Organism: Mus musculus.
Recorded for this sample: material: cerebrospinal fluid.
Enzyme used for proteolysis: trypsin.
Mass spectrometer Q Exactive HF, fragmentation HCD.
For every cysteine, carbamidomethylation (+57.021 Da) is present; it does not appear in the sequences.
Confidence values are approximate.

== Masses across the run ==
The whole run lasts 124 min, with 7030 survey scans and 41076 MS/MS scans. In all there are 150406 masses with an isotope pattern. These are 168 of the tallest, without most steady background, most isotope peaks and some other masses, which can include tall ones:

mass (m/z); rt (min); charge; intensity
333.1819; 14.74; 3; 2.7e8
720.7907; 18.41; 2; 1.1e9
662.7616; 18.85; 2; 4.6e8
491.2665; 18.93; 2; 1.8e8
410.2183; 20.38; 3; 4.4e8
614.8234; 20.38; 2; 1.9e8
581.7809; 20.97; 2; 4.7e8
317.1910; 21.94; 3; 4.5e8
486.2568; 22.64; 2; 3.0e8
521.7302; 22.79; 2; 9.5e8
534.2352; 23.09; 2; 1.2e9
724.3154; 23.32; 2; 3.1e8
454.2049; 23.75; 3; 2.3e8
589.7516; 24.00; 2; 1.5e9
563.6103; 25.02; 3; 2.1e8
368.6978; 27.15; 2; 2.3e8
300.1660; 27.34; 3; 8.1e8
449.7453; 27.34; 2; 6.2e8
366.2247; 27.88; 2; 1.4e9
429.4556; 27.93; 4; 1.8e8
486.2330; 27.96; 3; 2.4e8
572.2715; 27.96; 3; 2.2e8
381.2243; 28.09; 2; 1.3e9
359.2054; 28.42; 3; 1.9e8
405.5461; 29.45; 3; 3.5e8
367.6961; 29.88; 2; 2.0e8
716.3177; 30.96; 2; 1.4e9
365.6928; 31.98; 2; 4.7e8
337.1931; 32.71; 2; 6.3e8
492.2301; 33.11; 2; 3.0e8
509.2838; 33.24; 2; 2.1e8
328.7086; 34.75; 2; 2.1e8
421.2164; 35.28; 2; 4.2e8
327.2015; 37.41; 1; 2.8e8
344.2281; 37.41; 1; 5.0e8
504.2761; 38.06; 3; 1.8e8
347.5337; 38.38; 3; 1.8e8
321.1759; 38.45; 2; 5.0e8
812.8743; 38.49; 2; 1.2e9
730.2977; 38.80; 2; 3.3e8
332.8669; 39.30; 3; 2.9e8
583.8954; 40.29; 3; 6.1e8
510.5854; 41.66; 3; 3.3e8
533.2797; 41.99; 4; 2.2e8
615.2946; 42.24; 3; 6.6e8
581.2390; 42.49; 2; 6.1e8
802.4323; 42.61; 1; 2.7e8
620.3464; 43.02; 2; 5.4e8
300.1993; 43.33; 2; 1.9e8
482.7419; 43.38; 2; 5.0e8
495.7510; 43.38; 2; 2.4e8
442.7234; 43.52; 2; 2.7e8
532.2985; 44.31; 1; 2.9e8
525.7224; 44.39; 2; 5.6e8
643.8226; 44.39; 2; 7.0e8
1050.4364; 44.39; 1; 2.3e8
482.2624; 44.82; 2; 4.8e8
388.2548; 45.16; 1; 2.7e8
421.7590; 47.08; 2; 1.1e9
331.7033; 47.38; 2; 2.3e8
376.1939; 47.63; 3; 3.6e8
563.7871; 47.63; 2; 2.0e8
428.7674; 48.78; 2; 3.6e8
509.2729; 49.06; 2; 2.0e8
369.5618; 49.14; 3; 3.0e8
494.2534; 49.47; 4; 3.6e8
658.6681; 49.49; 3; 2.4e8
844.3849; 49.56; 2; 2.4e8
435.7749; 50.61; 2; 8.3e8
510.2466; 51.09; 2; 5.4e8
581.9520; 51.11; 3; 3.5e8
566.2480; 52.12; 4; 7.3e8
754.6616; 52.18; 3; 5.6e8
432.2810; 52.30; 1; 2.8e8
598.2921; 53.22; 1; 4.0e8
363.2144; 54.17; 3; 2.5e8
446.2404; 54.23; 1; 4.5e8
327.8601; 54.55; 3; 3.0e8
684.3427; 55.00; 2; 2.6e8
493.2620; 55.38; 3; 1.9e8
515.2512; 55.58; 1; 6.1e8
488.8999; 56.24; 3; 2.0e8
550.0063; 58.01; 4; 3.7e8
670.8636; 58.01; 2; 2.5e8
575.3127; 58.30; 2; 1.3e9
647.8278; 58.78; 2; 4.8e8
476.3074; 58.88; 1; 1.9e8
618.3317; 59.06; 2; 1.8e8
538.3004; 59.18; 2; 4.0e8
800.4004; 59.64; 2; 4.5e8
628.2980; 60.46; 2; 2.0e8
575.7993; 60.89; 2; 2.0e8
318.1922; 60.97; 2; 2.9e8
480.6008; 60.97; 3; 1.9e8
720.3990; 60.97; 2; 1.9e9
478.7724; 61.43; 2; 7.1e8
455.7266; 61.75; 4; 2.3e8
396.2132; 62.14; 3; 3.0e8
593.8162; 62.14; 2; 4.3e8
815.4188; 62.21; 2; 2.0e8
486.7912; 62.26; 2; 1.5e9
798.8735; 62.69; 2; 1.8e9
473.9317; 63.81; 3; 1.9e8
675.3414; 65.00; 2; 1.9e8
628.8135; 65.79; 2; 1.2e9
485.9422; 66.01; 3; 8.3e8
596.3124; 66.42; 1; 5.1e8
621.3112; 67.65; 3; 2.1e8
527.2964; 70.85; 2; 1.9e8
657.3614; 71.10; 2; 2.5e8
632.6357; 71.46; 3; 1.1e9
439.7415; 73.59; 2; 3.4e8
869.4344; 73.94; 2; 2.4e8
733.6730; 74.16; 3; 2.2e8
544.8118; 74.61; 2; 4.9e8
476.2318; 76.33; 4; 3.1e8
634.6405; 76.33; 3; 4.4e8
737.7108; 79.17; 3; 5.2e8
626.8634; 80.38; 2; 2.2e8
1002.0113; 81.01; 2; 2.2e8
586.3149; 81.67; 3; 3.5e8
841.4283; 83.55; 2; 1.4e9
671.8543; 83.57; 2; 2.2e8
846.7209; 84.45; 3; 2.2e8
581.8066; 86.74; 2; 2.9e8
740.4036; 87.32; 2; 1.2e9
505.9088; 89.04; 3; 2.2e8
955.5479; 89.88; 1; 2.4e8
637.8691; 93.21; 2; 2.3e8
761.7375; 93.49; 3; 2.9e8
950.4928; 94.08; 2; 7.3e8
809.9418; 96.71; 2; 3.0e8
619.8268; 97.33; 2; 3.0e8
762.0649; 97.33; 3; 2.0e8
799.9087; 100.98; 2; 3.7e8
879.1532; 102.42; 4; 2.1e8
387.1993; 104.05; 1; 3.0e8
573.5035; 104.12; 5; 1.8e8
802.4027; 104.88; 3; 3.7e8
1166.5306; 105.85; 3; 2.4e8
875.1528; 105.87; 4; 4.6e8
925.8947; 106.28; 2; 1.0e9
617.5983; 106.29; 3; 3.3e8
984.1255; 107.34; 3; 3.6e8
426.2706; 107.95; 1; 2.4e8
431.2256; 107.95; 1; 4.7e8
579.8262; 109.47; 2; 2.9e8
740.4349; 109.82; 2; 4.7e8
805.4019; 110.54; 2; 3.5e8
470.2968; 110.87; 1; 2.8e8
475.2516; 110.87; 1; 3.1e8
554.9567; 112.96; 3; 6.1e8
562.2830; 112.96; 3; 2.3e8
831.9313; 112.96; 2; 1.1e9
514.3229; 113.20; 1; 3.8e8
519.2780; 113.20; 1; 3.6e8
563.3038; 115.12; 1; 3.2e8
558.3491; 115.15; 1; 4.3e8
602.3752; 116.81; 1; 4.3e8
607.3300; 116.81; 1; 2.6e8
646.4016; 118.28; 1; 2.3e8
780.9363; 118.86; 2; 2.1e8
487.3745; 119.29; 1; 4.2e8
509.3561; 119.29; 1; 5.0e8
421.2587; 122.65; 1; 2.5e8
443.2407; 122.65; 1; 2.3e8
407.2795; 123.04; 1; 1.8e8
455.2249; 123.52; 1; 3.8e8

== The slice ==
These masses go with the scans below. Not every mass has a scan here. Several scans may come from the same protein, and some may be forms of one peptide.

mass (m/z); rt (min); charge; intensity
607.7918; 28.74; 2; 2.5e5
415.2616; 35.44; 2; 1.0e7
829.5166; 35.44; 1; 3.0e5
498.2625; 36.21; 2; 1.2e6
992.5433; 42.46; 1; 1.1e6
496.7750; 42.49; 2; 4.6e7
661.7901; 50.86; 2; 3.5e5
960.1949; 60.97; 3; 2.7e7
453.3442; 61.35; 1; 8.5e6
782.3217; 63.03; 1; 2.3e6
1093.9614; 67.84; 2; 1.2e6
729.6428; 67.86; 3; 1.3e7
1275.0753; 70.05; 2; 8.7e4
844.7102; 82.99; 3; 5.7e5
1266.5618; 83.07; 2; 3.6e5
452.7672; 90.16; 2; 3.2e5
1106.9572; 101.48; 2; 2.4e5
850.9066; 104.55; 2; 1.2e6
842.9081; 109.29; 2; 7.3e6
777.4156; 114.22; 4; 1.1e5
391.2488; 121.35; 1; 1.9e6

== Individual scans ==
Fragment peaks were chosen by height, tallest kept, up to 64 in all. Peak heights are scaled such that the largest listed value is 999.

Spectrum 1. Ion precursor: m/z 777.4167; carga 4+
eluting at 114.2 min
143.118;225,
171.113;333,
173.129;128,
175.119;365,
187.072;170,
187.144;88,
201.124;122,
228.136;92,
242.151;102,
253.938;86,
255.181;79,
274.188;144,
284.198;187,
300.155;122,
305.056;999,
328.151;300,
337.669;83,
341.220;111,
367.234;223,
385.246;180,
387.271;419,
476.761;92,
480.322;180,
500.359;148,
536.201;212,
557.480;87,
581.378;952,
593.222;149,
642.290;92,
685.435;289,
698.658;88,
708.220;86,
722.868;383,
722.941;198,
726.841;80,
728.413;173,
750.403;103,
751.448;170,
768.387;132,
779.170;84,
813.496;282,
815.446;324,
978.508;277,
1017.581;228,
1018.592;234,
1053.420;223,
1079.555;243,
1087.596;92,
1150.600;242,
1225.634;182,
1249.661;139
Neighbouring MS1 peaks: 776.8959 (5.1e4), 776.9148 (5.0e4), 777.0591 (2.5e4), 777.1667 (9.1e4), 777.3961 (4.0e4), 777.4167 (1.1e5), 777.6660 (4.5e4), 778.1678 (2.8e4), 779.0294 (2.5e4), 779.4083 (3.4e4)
Ions assigned: 175.119: y1 | 274.188: y2 | 387.271: y3 | 581.378: y5 | 728.413: y6 | 815.446: y7 | 978.508: y8 | 1079.555: y9 | 1150.600: y10 | 1249.661: y11 | 171.113: b2 | 284.198: b3 | 385.246: b4 | 751.448: y7-CH4SO | 367.234: b4-H2O | 480.322: b5-H2O | 143.118: a2 | 173.129: TV-CO internal | 201.124: TV internal | 228.136: QV internal | 242.151: LQ internal | 341.220: VLQ internal
Candidate sequences:
  AVLTIDETGTEAAAATVLQVATYSM(+15.99)PPIVR picked at isotope +2 (good)
Source protein: Alpha-1-antitrypsin 1-4 (Serpina1d, Q00897)

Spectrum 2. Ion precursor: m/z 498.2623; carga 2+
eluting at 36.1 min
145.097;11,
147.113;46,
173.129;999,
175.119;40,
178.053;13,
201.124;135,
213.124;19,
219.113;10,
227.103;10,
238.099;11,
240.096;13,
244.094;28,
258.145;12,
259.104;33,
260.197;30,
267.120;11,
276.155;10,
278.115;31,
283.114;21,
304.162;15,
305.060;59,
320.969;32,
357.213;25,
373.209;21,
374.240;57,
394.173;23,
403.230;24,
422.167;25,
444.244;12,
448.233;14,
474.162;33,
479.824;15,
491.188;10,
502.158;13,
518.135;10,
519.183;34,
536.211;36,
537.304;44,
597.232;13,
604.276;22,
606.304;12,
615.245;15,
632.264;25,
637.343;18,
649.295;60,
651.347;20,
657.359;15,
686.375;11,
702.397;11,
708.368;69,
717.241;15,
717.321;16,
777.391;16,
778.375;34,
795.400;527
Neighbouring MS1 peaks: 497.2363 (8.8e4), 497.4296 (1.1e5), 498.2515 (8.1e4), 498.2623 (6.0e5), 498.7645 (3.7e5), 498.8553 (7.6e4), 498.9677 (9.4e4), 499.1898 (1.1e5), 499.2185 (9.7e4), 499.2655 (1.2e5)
Ions assigned: 147.113: y1 | 260.197: y2 | 374.240: y3 | 537.304: y4 | 651.347: y5 | 708.368: y6 | 795.400: y7 | 201.124: b2 | 357.213: y3-NH3 | 777.391: y7-H2O | 778.375: y7-NH3 | 604.276: b6-H2O | 173.129: a2 | 258.145: ISG internal | 259.104: SGN internal | 278.115: NY internal | 422.167: SGNY internal
Candidate sequences:
  SISGNYNLK (firm)
Source protein: Alpha-1-antitrypsin 1-4 (Serpina1d, Q00897)

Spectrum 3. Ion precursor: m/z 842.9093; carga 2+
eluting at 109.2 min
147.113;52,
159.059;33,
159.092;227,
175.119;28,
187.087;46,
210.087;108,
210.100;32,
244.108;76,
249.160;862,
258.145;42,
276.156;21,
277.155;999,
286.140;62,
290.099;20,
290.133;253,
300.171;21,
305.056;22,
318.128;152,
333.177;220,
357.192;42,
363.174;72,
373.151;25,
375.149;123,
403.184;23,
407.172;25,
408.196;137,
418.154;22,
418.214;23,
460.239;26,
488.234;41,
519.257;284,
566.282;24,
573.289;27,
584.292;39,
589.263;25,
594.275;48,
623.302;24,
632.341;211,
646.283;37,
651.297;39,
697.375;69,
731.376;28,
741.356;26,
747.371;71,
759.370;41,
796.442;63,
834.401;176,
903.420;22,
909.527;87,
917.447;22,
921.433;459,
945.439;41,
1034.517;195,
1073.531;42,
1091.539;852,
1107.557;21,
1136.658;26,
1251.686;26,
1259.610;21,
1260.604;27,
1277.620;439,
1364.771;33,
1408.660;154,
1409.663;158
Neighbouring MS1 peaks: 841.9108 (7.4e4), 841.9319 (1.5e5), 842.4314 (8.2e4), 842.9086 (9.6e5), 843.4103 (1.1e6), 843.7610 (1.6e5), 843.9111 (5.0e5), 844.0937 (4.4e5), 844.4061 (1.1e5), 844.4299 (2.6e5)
Ions assigned: 147.113: y1 | 276.156: y2 | 333.177: y3 | 519.257: y4 | 632.341: y5 | 747.371: y6 | 834.401: y7 | 921.433: y8 | 1034.517: y9 | 1091.539: y10 | 1277.620: y11 | 1408.660: y12 | 277.155: b2 | 408.196: b3 | 594.275: b4 | 651.297: b5 | 1409.663: b12 | 258.145: y2-H2O | 903.420: y8-H2O | 1073.531: y10-H2O | 1259.610: y11-H2O | 249.160: a2 | 566.282: a4 | 623.302: a5 | 244.108: WG internal | 290.099: SSD internal | 290.133: MW-CO internal | 300.171: LW internal | 318.128: MW internal | 357.192: WGL internal | 373.151: WGE internal | 375.149: MWG internal | 403.184: LSSD internal | 488.234: LMWG internal | 159.092: imm W | 1260.604: y11-H2O+i
Candidate sequences:
  YLMWGLSSDLWGEK (firm)
Source protein: Complement C3 (C3, P01027)

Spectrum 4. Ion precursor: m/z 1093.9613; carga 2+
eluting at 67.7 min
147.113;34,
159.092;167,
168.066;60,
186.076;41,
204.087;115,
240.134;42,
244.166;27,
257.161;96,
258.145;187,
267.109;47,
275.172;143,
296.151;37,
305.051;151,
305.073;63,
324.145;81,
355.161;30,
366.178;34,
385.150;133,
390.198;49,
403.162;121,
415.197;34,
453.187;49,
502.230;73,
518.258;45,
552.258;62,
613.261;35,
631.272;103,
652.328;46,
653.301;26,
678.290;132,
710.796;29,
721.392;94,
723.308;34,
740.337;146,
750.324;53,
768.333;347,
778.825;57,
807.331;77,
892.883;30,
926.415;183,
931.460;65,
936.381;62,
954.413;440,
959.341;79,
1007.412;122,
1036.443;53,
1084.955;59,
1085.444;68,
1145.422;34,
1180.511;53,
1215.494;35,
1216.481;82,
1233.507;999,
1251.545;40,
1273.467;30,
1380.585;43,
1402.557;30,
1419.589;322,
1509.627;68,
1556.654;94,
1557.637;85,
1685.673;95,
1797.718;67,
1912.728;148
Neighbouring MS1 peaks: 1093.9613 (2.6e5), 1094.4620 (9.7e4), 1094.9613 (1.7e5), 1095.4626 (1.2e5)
Ions assigned: 147.113: y1 | 275.172: y2 | 390.198: y3 | 518.258: y4 | 678.290: y5 | 807.331: y6 | 936.381: y7 | 1007.412: y8 | 1233.507: y10 | 1419.589: y11 | 1556.654: y12 | 778.825: y12^2 | 1685.673: y13 | 892.883: y14^2 | 1036.443: y16^2 | 403.162: b3 | 502.230: b4 | 631.272: b5 | 768.333: b6 | 954.413: b7 | 1180.511: b9 | 1251.545: b10 | 1380.585: b11 | 1509.627: b12 | 1797.718: b14 | 257.161: y2-H2O | 258.145: y2-NH3 | 1215.494: y10-H2O | 1216.481: y10-NH3 | 1402.557: y11-NH3 | 385.150: b3-H2O | 613.261: b5-H2O | 750.324: b6-H2O | 740.337: a6 | 926.415: a7 | 1084.955: p-H2O^2 | 1085.444: p-NH3^2 | 267.109: EH internal | 296.151: HW-CO internal | 324.145: HW internal | 366.178: VEH internal | 415.197: WVE internal | 453.187: EHW internal | 552.258: WVEH internal | 159.092: imm W
Candidate sequences:
  DTWVEHWPEAEECQDQK (firm)
Source protein: Complement C3 (C3, P01027)

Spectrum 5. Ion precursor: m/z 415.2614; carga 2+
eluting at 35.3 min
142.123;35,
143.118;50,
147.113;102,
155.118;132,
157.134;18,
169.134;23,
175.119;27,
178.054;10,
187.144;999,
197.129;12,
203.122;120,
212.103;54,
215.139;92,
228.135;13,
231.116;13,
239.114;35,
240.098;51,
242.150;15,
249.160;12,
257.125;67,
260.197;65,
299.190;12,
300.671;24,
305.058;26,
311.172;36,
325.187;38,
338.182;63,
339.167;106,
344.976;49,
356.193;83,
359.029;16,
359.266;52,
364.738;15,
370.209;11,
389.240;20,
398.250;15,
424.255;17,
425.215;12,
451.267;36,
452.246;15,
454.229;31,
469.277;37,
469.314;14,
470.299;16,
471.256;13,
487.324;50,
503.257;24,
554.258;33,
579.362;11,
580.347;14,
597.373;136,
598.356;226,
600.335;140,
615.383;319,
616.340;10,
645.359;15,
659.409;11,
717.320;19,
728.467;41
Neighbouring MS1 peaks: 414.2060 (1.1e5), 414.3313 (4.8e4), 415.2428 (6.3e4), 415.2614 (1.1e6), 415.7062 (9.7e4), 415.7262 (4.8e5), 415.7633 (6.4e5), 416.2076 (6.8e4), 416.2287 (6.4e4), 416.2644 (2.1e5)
Ions assigned: 147.113: y1 | 260.197: y2 | 359.266: y3 | 487.324: y4 | 615.383: y5 | 728.467: y6 | 364.738: y6^2 | 215.139: b2 | 471.256: b4 | 469.314: y4-H2O | 470.299: y4-NH3 | 598.356: y5-NH3 | 197.129: b2-H2O | 325.187: b3-H2O | 454.229: b4-NH3 | 187.144: a2 | 228.135: QV internal | 242.150: IQ internal | 257.125: QQ internal | 356.193: QQV internal | 370.209: IQQ internal | 469.277: IQQV internal
Candidate sequences:
  TIQQVIK (firm)
Source protein: Complement C3 (C3, P01027)

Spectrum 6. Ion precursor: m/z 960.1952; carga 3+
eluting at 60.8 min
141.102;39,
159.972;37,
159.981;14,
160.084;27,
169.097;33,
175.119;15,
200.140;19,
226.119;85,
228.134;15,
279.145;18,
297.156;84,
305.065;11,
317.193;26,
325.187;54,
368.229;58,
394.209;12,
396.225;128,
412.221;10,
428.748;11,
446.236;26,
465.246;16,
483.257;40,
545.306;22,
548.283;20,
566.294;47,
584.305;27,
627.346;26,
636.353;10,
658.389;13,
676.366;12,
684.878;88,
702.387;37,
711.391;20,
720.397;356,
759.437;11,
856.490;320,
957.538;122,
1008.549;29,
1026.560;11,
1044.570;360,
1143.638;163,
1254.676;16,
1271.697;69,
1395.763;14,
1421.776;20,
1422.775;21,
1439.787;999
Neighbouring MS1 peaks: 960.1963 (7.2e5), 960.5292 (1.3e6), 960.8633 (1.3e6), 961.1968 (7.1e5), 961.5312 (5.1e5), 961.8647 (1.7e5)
Ions assigned: none
Candidate sequences: no reliable match

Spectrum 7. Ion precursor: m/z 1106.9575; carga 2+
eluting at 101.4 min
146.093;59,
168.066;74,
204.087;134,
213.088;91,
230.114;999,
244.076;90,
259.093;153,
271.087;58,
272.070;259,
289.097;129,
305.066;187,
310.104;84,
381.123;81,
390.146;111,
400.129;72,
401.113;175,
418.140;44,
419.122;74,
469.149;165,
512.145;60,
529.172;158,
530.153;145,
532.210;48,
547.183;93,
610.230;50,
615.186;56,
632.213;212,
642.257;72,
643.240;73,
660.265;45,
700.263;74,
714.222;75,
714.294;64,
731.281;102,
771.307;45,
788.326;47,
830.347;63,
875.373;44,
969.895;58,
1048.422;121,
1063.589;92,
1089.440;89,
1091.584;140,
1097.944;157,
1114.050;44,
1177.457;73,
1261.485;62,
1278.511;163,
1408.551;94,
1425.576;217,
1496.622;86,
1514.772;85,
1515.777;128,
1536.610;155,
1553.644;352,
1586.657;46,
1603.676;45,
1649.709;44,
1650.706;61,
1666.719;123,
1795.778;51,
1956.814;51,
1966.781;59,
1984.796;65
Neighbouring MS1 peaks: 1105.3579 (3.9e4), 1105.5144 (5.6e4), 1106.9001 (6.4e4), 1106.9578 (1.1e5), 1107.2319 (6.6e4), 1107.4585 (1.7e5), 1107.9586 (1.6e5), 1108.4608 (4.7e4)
Ions assigned: none
Candidate sequences: not identified

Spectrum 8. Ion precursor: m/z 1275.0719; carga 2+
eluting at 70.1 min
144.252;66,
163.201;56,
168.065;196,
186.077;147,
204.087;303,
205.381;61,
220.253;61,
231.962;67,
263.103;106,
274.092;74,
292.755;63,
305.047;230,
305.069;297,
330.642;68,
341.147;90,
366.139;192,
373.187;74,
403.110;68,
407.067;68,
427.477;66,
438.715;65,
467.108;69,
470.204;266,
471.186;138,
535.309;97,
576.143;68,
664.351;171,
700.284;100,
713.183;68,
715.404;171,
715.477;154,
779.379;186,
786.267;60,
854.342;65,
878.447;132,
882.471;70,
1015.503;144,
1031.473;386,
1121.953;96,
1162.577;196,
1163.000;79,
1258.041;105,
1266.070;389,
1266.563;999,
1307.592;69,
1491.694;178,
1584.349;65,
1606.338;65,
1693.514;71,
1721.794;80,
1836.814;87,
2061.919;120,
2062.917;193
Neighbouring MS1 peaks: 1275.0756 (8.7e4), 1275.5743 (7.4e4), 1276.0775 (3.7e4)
Ions assigned: 535.309: y5 | 664.351: y6 | 779.379: y7 | 878.447: y8 | 1015.503: y9 | 1162.577: y10 | 1491.694: y13 | 1721.794: y15 | 2061.919: y18 | 1031.473: y18^2 | 373.187: b3 | 470.204: b4-H2O | 471.186: b4-NH3 | 1266.070: p-H2O^2 | 1266.563: p-NH3^2 | 263.103: FD internal | 341.147: PEN internal | 700.284: PENTEE internal | 2062.917: y18+i
Candidate sequences:
  QPFDPENTEEAEFHVDESTTVK (good)
Source protein: Alpha-1-antitrypsin 1-4 (Serpina1d, Q00897)

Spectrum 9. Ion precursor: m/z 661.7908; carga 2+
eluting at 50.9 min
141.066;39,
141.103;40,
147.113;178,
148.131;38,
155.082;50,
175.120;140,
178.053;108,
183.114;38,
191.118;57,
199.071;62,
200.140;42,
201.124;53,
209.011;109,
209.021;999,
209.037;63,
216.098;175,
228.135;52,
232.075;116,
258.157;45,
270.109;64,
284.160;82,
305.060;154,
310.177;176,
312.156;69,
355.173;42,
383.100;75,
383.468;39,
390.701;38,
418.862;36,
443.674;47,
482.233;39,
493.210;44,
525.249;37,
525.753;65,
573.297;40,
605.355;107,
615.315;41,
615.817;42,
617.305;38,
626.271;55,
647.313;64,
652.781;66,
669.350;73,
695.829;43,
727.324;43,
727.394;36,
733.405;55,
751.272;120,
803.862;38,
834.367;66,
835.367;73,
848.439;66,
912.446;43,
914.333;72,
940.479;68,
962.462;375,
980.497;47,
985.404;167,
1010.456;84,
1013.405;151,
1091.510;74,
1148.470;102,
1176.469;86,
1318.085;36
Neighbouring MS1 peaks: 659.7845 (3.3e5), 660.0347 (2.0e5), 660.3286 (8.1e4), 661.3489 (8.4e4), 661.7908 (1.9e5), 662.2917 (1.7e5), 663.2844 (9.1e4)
Ions assigned: 147.113: y1 | 310.177: y2 | 940.479: y8 | 1091.510: y9 | 626.271: y10^2 | 232.075: b2 | 383.100: b3 | 751.272: b7 | 914.333: b8 | 1013.405: b9 | 1176.469: b10 | 985.404: a9 | 1148.470: a10 | 652.781: p-H2O^2
Candidate sequences:
  ACEPGVDYVYK, carrying a sodium ion in place of a proton (+21.982 Da) at an undetermined site (good)
Source protein: Complement C3 (C3, P01027)

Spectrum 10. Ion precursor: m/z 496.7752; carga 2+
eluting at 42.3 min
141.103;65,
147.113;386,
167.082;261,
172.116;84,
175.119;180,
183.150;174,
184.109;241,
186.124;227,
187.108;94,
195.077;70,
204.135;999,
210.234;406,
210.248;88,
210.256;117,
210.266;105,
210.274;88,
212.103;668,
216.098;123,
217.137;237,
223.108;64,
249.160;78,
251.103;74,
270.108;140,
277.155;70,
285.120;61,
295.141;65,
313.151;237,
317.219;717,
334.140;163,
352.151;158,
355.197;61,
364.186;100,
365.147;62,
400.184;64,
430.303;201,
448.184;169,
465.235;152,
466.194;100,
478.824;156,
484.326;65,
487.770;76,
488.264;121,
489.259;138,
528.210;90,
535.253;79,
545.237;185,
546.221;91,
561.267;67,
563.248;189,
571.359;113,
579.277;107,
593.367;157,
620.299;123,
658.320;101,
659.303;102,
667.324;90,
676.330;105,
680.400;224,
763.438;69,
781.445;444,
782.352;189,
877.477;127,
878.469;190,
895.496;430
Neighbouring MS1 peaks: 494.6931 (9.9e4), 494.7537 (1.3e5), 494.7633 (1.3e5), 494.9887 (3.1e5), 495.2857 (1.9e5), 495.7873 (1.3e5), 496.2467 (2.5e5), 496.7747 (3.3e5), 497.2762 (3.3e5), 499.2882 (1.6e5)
Ions assigned: 147.113: y1 | 204.135: y2 | 317.219: y3 | 430.303: y4 | 593.367: y5 | 680.400: y6 | 781.445: y7 | 895.496: y8 | 212.103: b2 | 313.151: b3 | 400.184: b4 | 563.248: b5 | 676.330: b6 | 186.124: y2-H2O | 187.108: y2-NH3 | 763.438: y7-H2O | 877.477: y8-H2O | 878.469: y8-NH3 | 195.077: b2-NH3 | 295.141: b3-H2O | 545.237: b5-H2O | 546.221: b5-NH3 | 658.320: b6-H2O | 659.303: b6-NH3 | 184.109: a2 | 535.253: a5 | 487.770: p-H2O^2 | 488.264: p-NH3^2 | 216.098: NT internal | 223.108: SY-CO internal | 249.160: YI-CO internal | 251.103: SY internal | 277.155: YI internal | 334.140: TSY-H2O internal | 352.151: TSY internal | 364.186: SYI internal | 465.235: TSYI internal | 466.194: NTSY internal
Candidate sequences:
  PNTSYIIGK (firm)
Source protein: Complement C3 (C3, P01027)

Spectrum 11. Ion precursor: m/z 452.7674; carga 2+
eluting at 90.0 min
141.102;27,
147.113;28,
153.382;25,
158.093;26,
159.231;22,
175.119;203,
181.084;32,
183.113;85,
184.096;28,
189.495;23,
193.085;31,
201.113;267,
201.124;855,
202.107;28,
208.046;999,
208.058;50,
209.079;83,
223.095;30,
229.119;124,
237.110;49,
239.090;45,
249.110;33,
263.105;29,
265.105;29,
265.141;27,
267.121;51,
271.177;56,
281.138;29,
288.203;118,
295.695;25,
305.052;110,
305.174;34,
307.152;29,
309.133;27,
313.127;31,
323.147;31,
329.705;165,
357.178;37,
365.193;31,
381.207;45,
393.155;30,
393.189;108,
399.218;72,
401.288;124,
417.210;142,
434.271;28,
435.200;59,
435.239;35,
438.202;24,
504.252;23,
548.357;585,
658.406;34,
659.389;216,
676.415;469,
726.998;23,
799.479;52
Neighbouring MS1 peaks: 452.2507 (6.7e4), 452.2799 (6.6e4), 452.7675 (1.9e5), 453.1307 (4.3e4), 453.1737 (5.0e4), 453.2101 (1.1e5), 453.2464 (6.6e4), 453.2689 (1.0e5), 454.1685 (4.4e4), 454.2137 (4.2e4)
Ions assigned: 175.119: y1 | 288.203: y2 | 401.288: y3 | 548.357: y4 | 676.415: y5 | 229.119: b2 | 357.178: b3 | 158.093: y1-NH3 | 271.177: y2-NH3 | 659.389: y5-NH3 | 201.124: a2
Candidate sequences:
  DLQFLLR (firm)
Source protein: Alpha-1,6-mannosylglycoprotein 6-beta-N-acetylglucosaminyltransferase A (Mgat5, Q8R4G6)

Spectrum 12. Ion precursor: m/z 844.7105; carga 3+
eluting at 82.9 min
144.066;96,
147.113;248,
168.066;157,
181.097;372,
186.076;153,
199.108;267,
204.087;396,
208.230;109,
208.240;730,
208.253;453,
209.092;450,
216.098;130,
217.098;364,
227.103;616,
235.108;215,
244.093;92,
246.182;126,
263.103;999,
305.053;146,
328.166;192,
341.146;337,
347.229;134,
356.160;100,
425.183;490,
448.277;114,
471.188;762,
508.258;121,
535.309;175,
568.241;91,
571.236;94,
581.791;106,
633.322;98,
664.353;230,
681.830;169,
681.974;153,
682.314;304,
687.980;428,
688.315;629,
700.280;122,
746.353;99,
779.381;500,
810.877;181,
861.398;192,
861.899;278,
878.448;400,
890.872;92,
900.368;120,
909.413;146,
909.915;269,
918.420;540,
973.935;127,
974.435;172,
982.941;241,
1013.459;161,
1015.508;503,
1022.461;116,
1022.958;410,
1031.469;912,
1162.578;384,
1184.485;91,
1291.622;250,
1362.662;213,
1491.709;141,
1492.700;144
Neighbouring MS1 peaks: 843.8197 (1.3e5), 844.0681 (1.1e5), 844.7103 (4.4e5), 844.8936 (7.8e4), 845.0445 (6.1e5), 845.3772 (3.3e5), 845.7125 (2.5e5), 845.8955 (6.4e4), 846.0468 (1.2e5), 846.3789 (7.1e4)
Against scan 8, the neutral mass is about 17.02 Da lighter. The peaks in common include scan 8's y5, y6, y7, y8, y9, y10, y13 and y18^2. Shifted by that mass: that scan's b3 to 356.160.
Ions assigned: 147.113: y1 | 246.182: y2 | 347.229: y3 | 448.277: y4 | 535.309: y5 | 664.353: y6 | 779.381: y7 | 878.448: y8 | 1015.508: y9 | 508.258: y9^2 | 1162.578: y10 | 581.791: y10^2 | 1291.622: y11 | 1362.662: y12 | 681.830: y12^2 | 1491.709: y13 | 746.353: y13^2 | 810.877: y14^2 | 861.398: y15^2 | 918.420: y16^2 | 982.941: y17^2 | 1031.469: y18^2 | 209.092: b2 | 356.160: b3 | 471.188: b4 | 568.241: b5 | 909.413: y16-H2O^2 | 909.915: y16-NH3^2 | 973.935: y17-H2O^2 | 974.435: y17-NH3^2 | 1022.461: y18-H2O^2 | 1022.958: y18-NH3^2 | 181.097: a2 | 328.166: a3 | 199.108: PE-CO internal | 216.098: NT internal | 227.103: PE internal | 235.108: FD-CO internal | 244.093: EN internal | 263.103: FD internal | 341.146: PEN internal | 571.236: PENTE internal | 700.280: PENTEE internal | 861.899: y15^2+i | 1492.700: y13+i
Candidate sequences:
  (-17.03)-QPFDPENTEEAEFHVDESTTVK (firm)
Source protein: Alpha-1-antitrypsin 1-4 (Serpina1d, Q00897)

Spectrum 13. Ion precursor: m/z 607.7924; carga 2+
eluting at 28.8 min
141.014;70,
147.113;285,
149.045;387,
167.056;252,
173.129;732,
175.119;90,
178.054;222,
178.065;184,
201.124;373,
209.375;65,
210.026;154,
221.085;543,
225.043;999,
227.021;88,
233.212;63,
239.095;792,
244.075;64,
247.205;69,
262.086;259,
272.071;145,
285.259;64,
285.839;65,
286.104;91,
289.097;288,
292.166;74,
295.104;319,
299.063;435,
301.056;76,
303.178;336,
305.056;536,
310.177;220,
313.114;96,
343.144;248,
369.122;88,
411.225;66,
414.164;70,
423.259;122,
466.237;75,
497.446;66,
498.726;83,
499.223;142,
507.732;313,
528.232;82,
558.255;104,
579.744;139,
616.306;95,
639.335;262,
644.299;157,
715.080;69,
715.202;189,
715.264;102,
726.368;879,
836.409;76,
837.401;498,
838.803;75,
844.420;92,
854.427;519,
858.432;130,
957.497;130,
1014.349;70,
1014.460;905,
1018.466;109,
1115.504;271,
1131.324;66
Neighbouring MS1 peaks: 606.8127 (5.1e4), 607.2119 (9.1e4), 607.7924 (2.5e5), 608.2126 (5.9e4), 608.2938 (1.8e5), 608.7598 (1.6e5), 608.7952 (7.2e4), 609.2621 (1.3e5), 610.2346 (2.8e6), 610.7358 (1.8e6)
Ions assigned: 147.113: y1 | 310.177: y2 | 423.259: y3 | 639.335: y5 | 726.368: y6 | 854.427: y7 | 1014.460: y8 | 507.732: y8^2 | 1115.504: y9 | 558.255: y9^2 | 201.124: b2 | 292.166: y2-H2O | 836.409: y7-H2O | 837.401: y7-NH3 | 498.726: y8-H2O^2 | 499.223: y8-NH3^2 | 343.144: b3-H2O | 173.129: a2 | 244.075: TC-H2O internal | 262.086: TC internal | 289.097: CQ internal
Candidate sequences:
  VTCQSSELYK (firm)
Source protein: Alpha-1,6-mannosylglycoprotein 6-beta-N-acetylglucosaminyltransferase A (Mgat5, Q8R4G6)

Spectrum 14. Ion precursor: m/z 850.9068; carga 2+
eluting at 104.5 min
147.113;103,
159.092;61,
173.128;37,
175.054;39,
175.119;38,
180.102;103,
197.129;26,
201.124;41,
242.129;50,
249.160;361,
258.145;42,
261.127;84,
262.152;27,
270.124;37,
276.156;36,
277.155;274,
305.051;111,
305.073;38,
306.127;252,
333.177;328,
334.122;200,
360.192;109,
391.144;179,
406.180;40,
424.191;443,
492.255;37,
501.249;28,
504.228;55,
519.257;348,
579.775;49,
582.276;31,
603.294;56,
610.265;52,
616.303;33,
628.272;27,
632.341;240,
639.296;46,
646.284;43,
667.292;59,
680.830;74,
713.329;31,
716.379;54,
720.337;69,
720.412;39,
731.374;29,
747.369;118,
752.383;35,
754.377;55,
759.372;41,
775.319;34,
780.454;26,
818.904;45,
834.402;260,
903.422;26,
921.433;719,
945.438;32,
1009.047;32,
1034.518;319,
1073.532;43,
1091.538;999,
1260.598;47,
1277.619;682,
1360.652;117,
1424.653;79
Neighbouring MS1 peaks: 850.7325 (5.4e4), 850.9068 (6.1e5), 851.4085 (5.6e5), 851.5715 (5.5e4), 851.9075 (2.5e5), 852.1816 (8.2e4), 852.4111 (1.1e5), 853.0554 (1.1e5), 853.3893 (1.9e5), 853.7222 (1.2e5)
Compared with scan 3, the neutral mass is about 15.99 Da heavier. The peaks in common include scan 3's y4, y5, y6, y7, y8, y9, y10 and y11. Moved by the same mass: that scan's b3 to 424.191, b4 to 610.265, b5 to 667.292, y12 to 1424.653.
Ions assigned: 147.113: y1 | 276.156: y2 | 333.177: y3 | 519.257: y4 | 632.341: y5 | 747.369: y6 | 834.402: y7 | 921.433: y8 | 1034.518: y9 | 1091.538: y10 | 1277.619: y11 | 1424.653: y12 | 277.155: b2 | 424.191: b3 | 610.265: b4 | 667.292: b5 | 258.145: y2-H2O | 501.249: y4-H2O | 903.422: y8-H2O | 1073.532: y10-H2O | 1260.598: y11-NH3 | 1360.652: y12-CH4SO | 360.192: b3-CH4SO | 406.180: b3-H2O | 603.294: b5-CH4SO | 716.379: b6-CH4SO | 249.160: a2 | 582.276: a4 | 639.296: a5 | 818.904: p-CH4SO^2 | 173.128: LS-CO internal | 201.124: LS internal | 261.127: LM(+15.99) internal | 306.127: M(+15.99)W-CO internal | 334.122: M(+15.99)W internal | 391.144: M(+15.99)WG internal | 504.228: LM(+15.99)WG internal | 159.092: imm W
Candidate sequences:
  YLM(+15.99)WGLSSDLWGEK (firm)
Source protein: Complement C3 (C3, P01027)

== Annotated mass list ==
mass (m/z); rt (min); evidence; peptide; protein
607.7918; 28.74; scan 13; VTCQSSELYK; Mgat5
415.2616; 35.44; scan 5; TIQQVIK; C3
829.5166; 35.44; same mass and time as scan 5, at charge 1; TIQQVIK; C3
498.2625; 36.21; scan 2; SISGNYNLK; Serpina1d
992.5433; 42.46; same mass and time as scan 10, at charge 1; PNTSYIIGK; C3
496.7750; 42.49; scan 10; PNTSYIIGK; C3
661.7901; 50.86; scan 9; ACEPGVDYVYK plus a sodium ion in place of a proton (+21.982 Da), site not determined; C3
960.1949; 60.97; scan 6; unknown; -
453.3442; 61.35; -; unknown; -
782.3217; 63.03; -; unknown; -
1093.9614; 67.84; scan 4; DTWVEHWPEAEECQDQK; C3
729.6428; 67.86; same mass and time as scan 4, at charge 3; DTWVEHWPEAEECQDQK; C3
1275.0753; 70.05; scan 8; QPFDPENTEEAEFHVDESTTVK; Serpina1d
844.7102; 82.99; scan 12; (-17.03)-QPFDPENTEEAEFHVDESTTVK; Serpina1d
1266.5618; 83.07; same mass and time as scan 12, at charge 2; (-17.03)-QPFDPENTEEAEFHVDESTTVK; Serpina1d
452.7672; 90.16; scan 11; DLQFLLR; Mgat5
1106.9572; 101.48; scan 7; unknown; -
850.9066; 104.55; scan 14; YLM(+15.99)WGLSSDLWGEK; C3
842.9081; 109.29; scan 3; YLMWGLSSDLWGEK; C3
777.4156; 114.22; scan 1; AVLTIDETGTEAAAATVLQVATYSM(+15.99)PPIVR picked at isotope +2; Serpina1d
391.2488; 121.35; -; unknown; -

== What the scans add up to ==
- Scans 1, 2, 8 and 12: 3 peptides of Alpha-1-antitrypsin 1-4 (Serpina1d, Q00897). These scans cover residues 214-235, 310-318 and 355-384 of its 413 residues.
- Scans 3, 4, 5, 9, 10 and 14: 5 peptides of Complement C3 (C3, P01027). These scans cover residues 1536-1546, 1564-1570 and 1602-1641 of its 1663 residues.
- Scans 11 and 13: 2 peptides of Alpha-1,6-mannosylglycoprotein 6-beta-N-acetylglucosaminyltransferase A (Mgat5, Q8R4G6). These scans cover residues 500-506 and 678-687 of its 740 residues.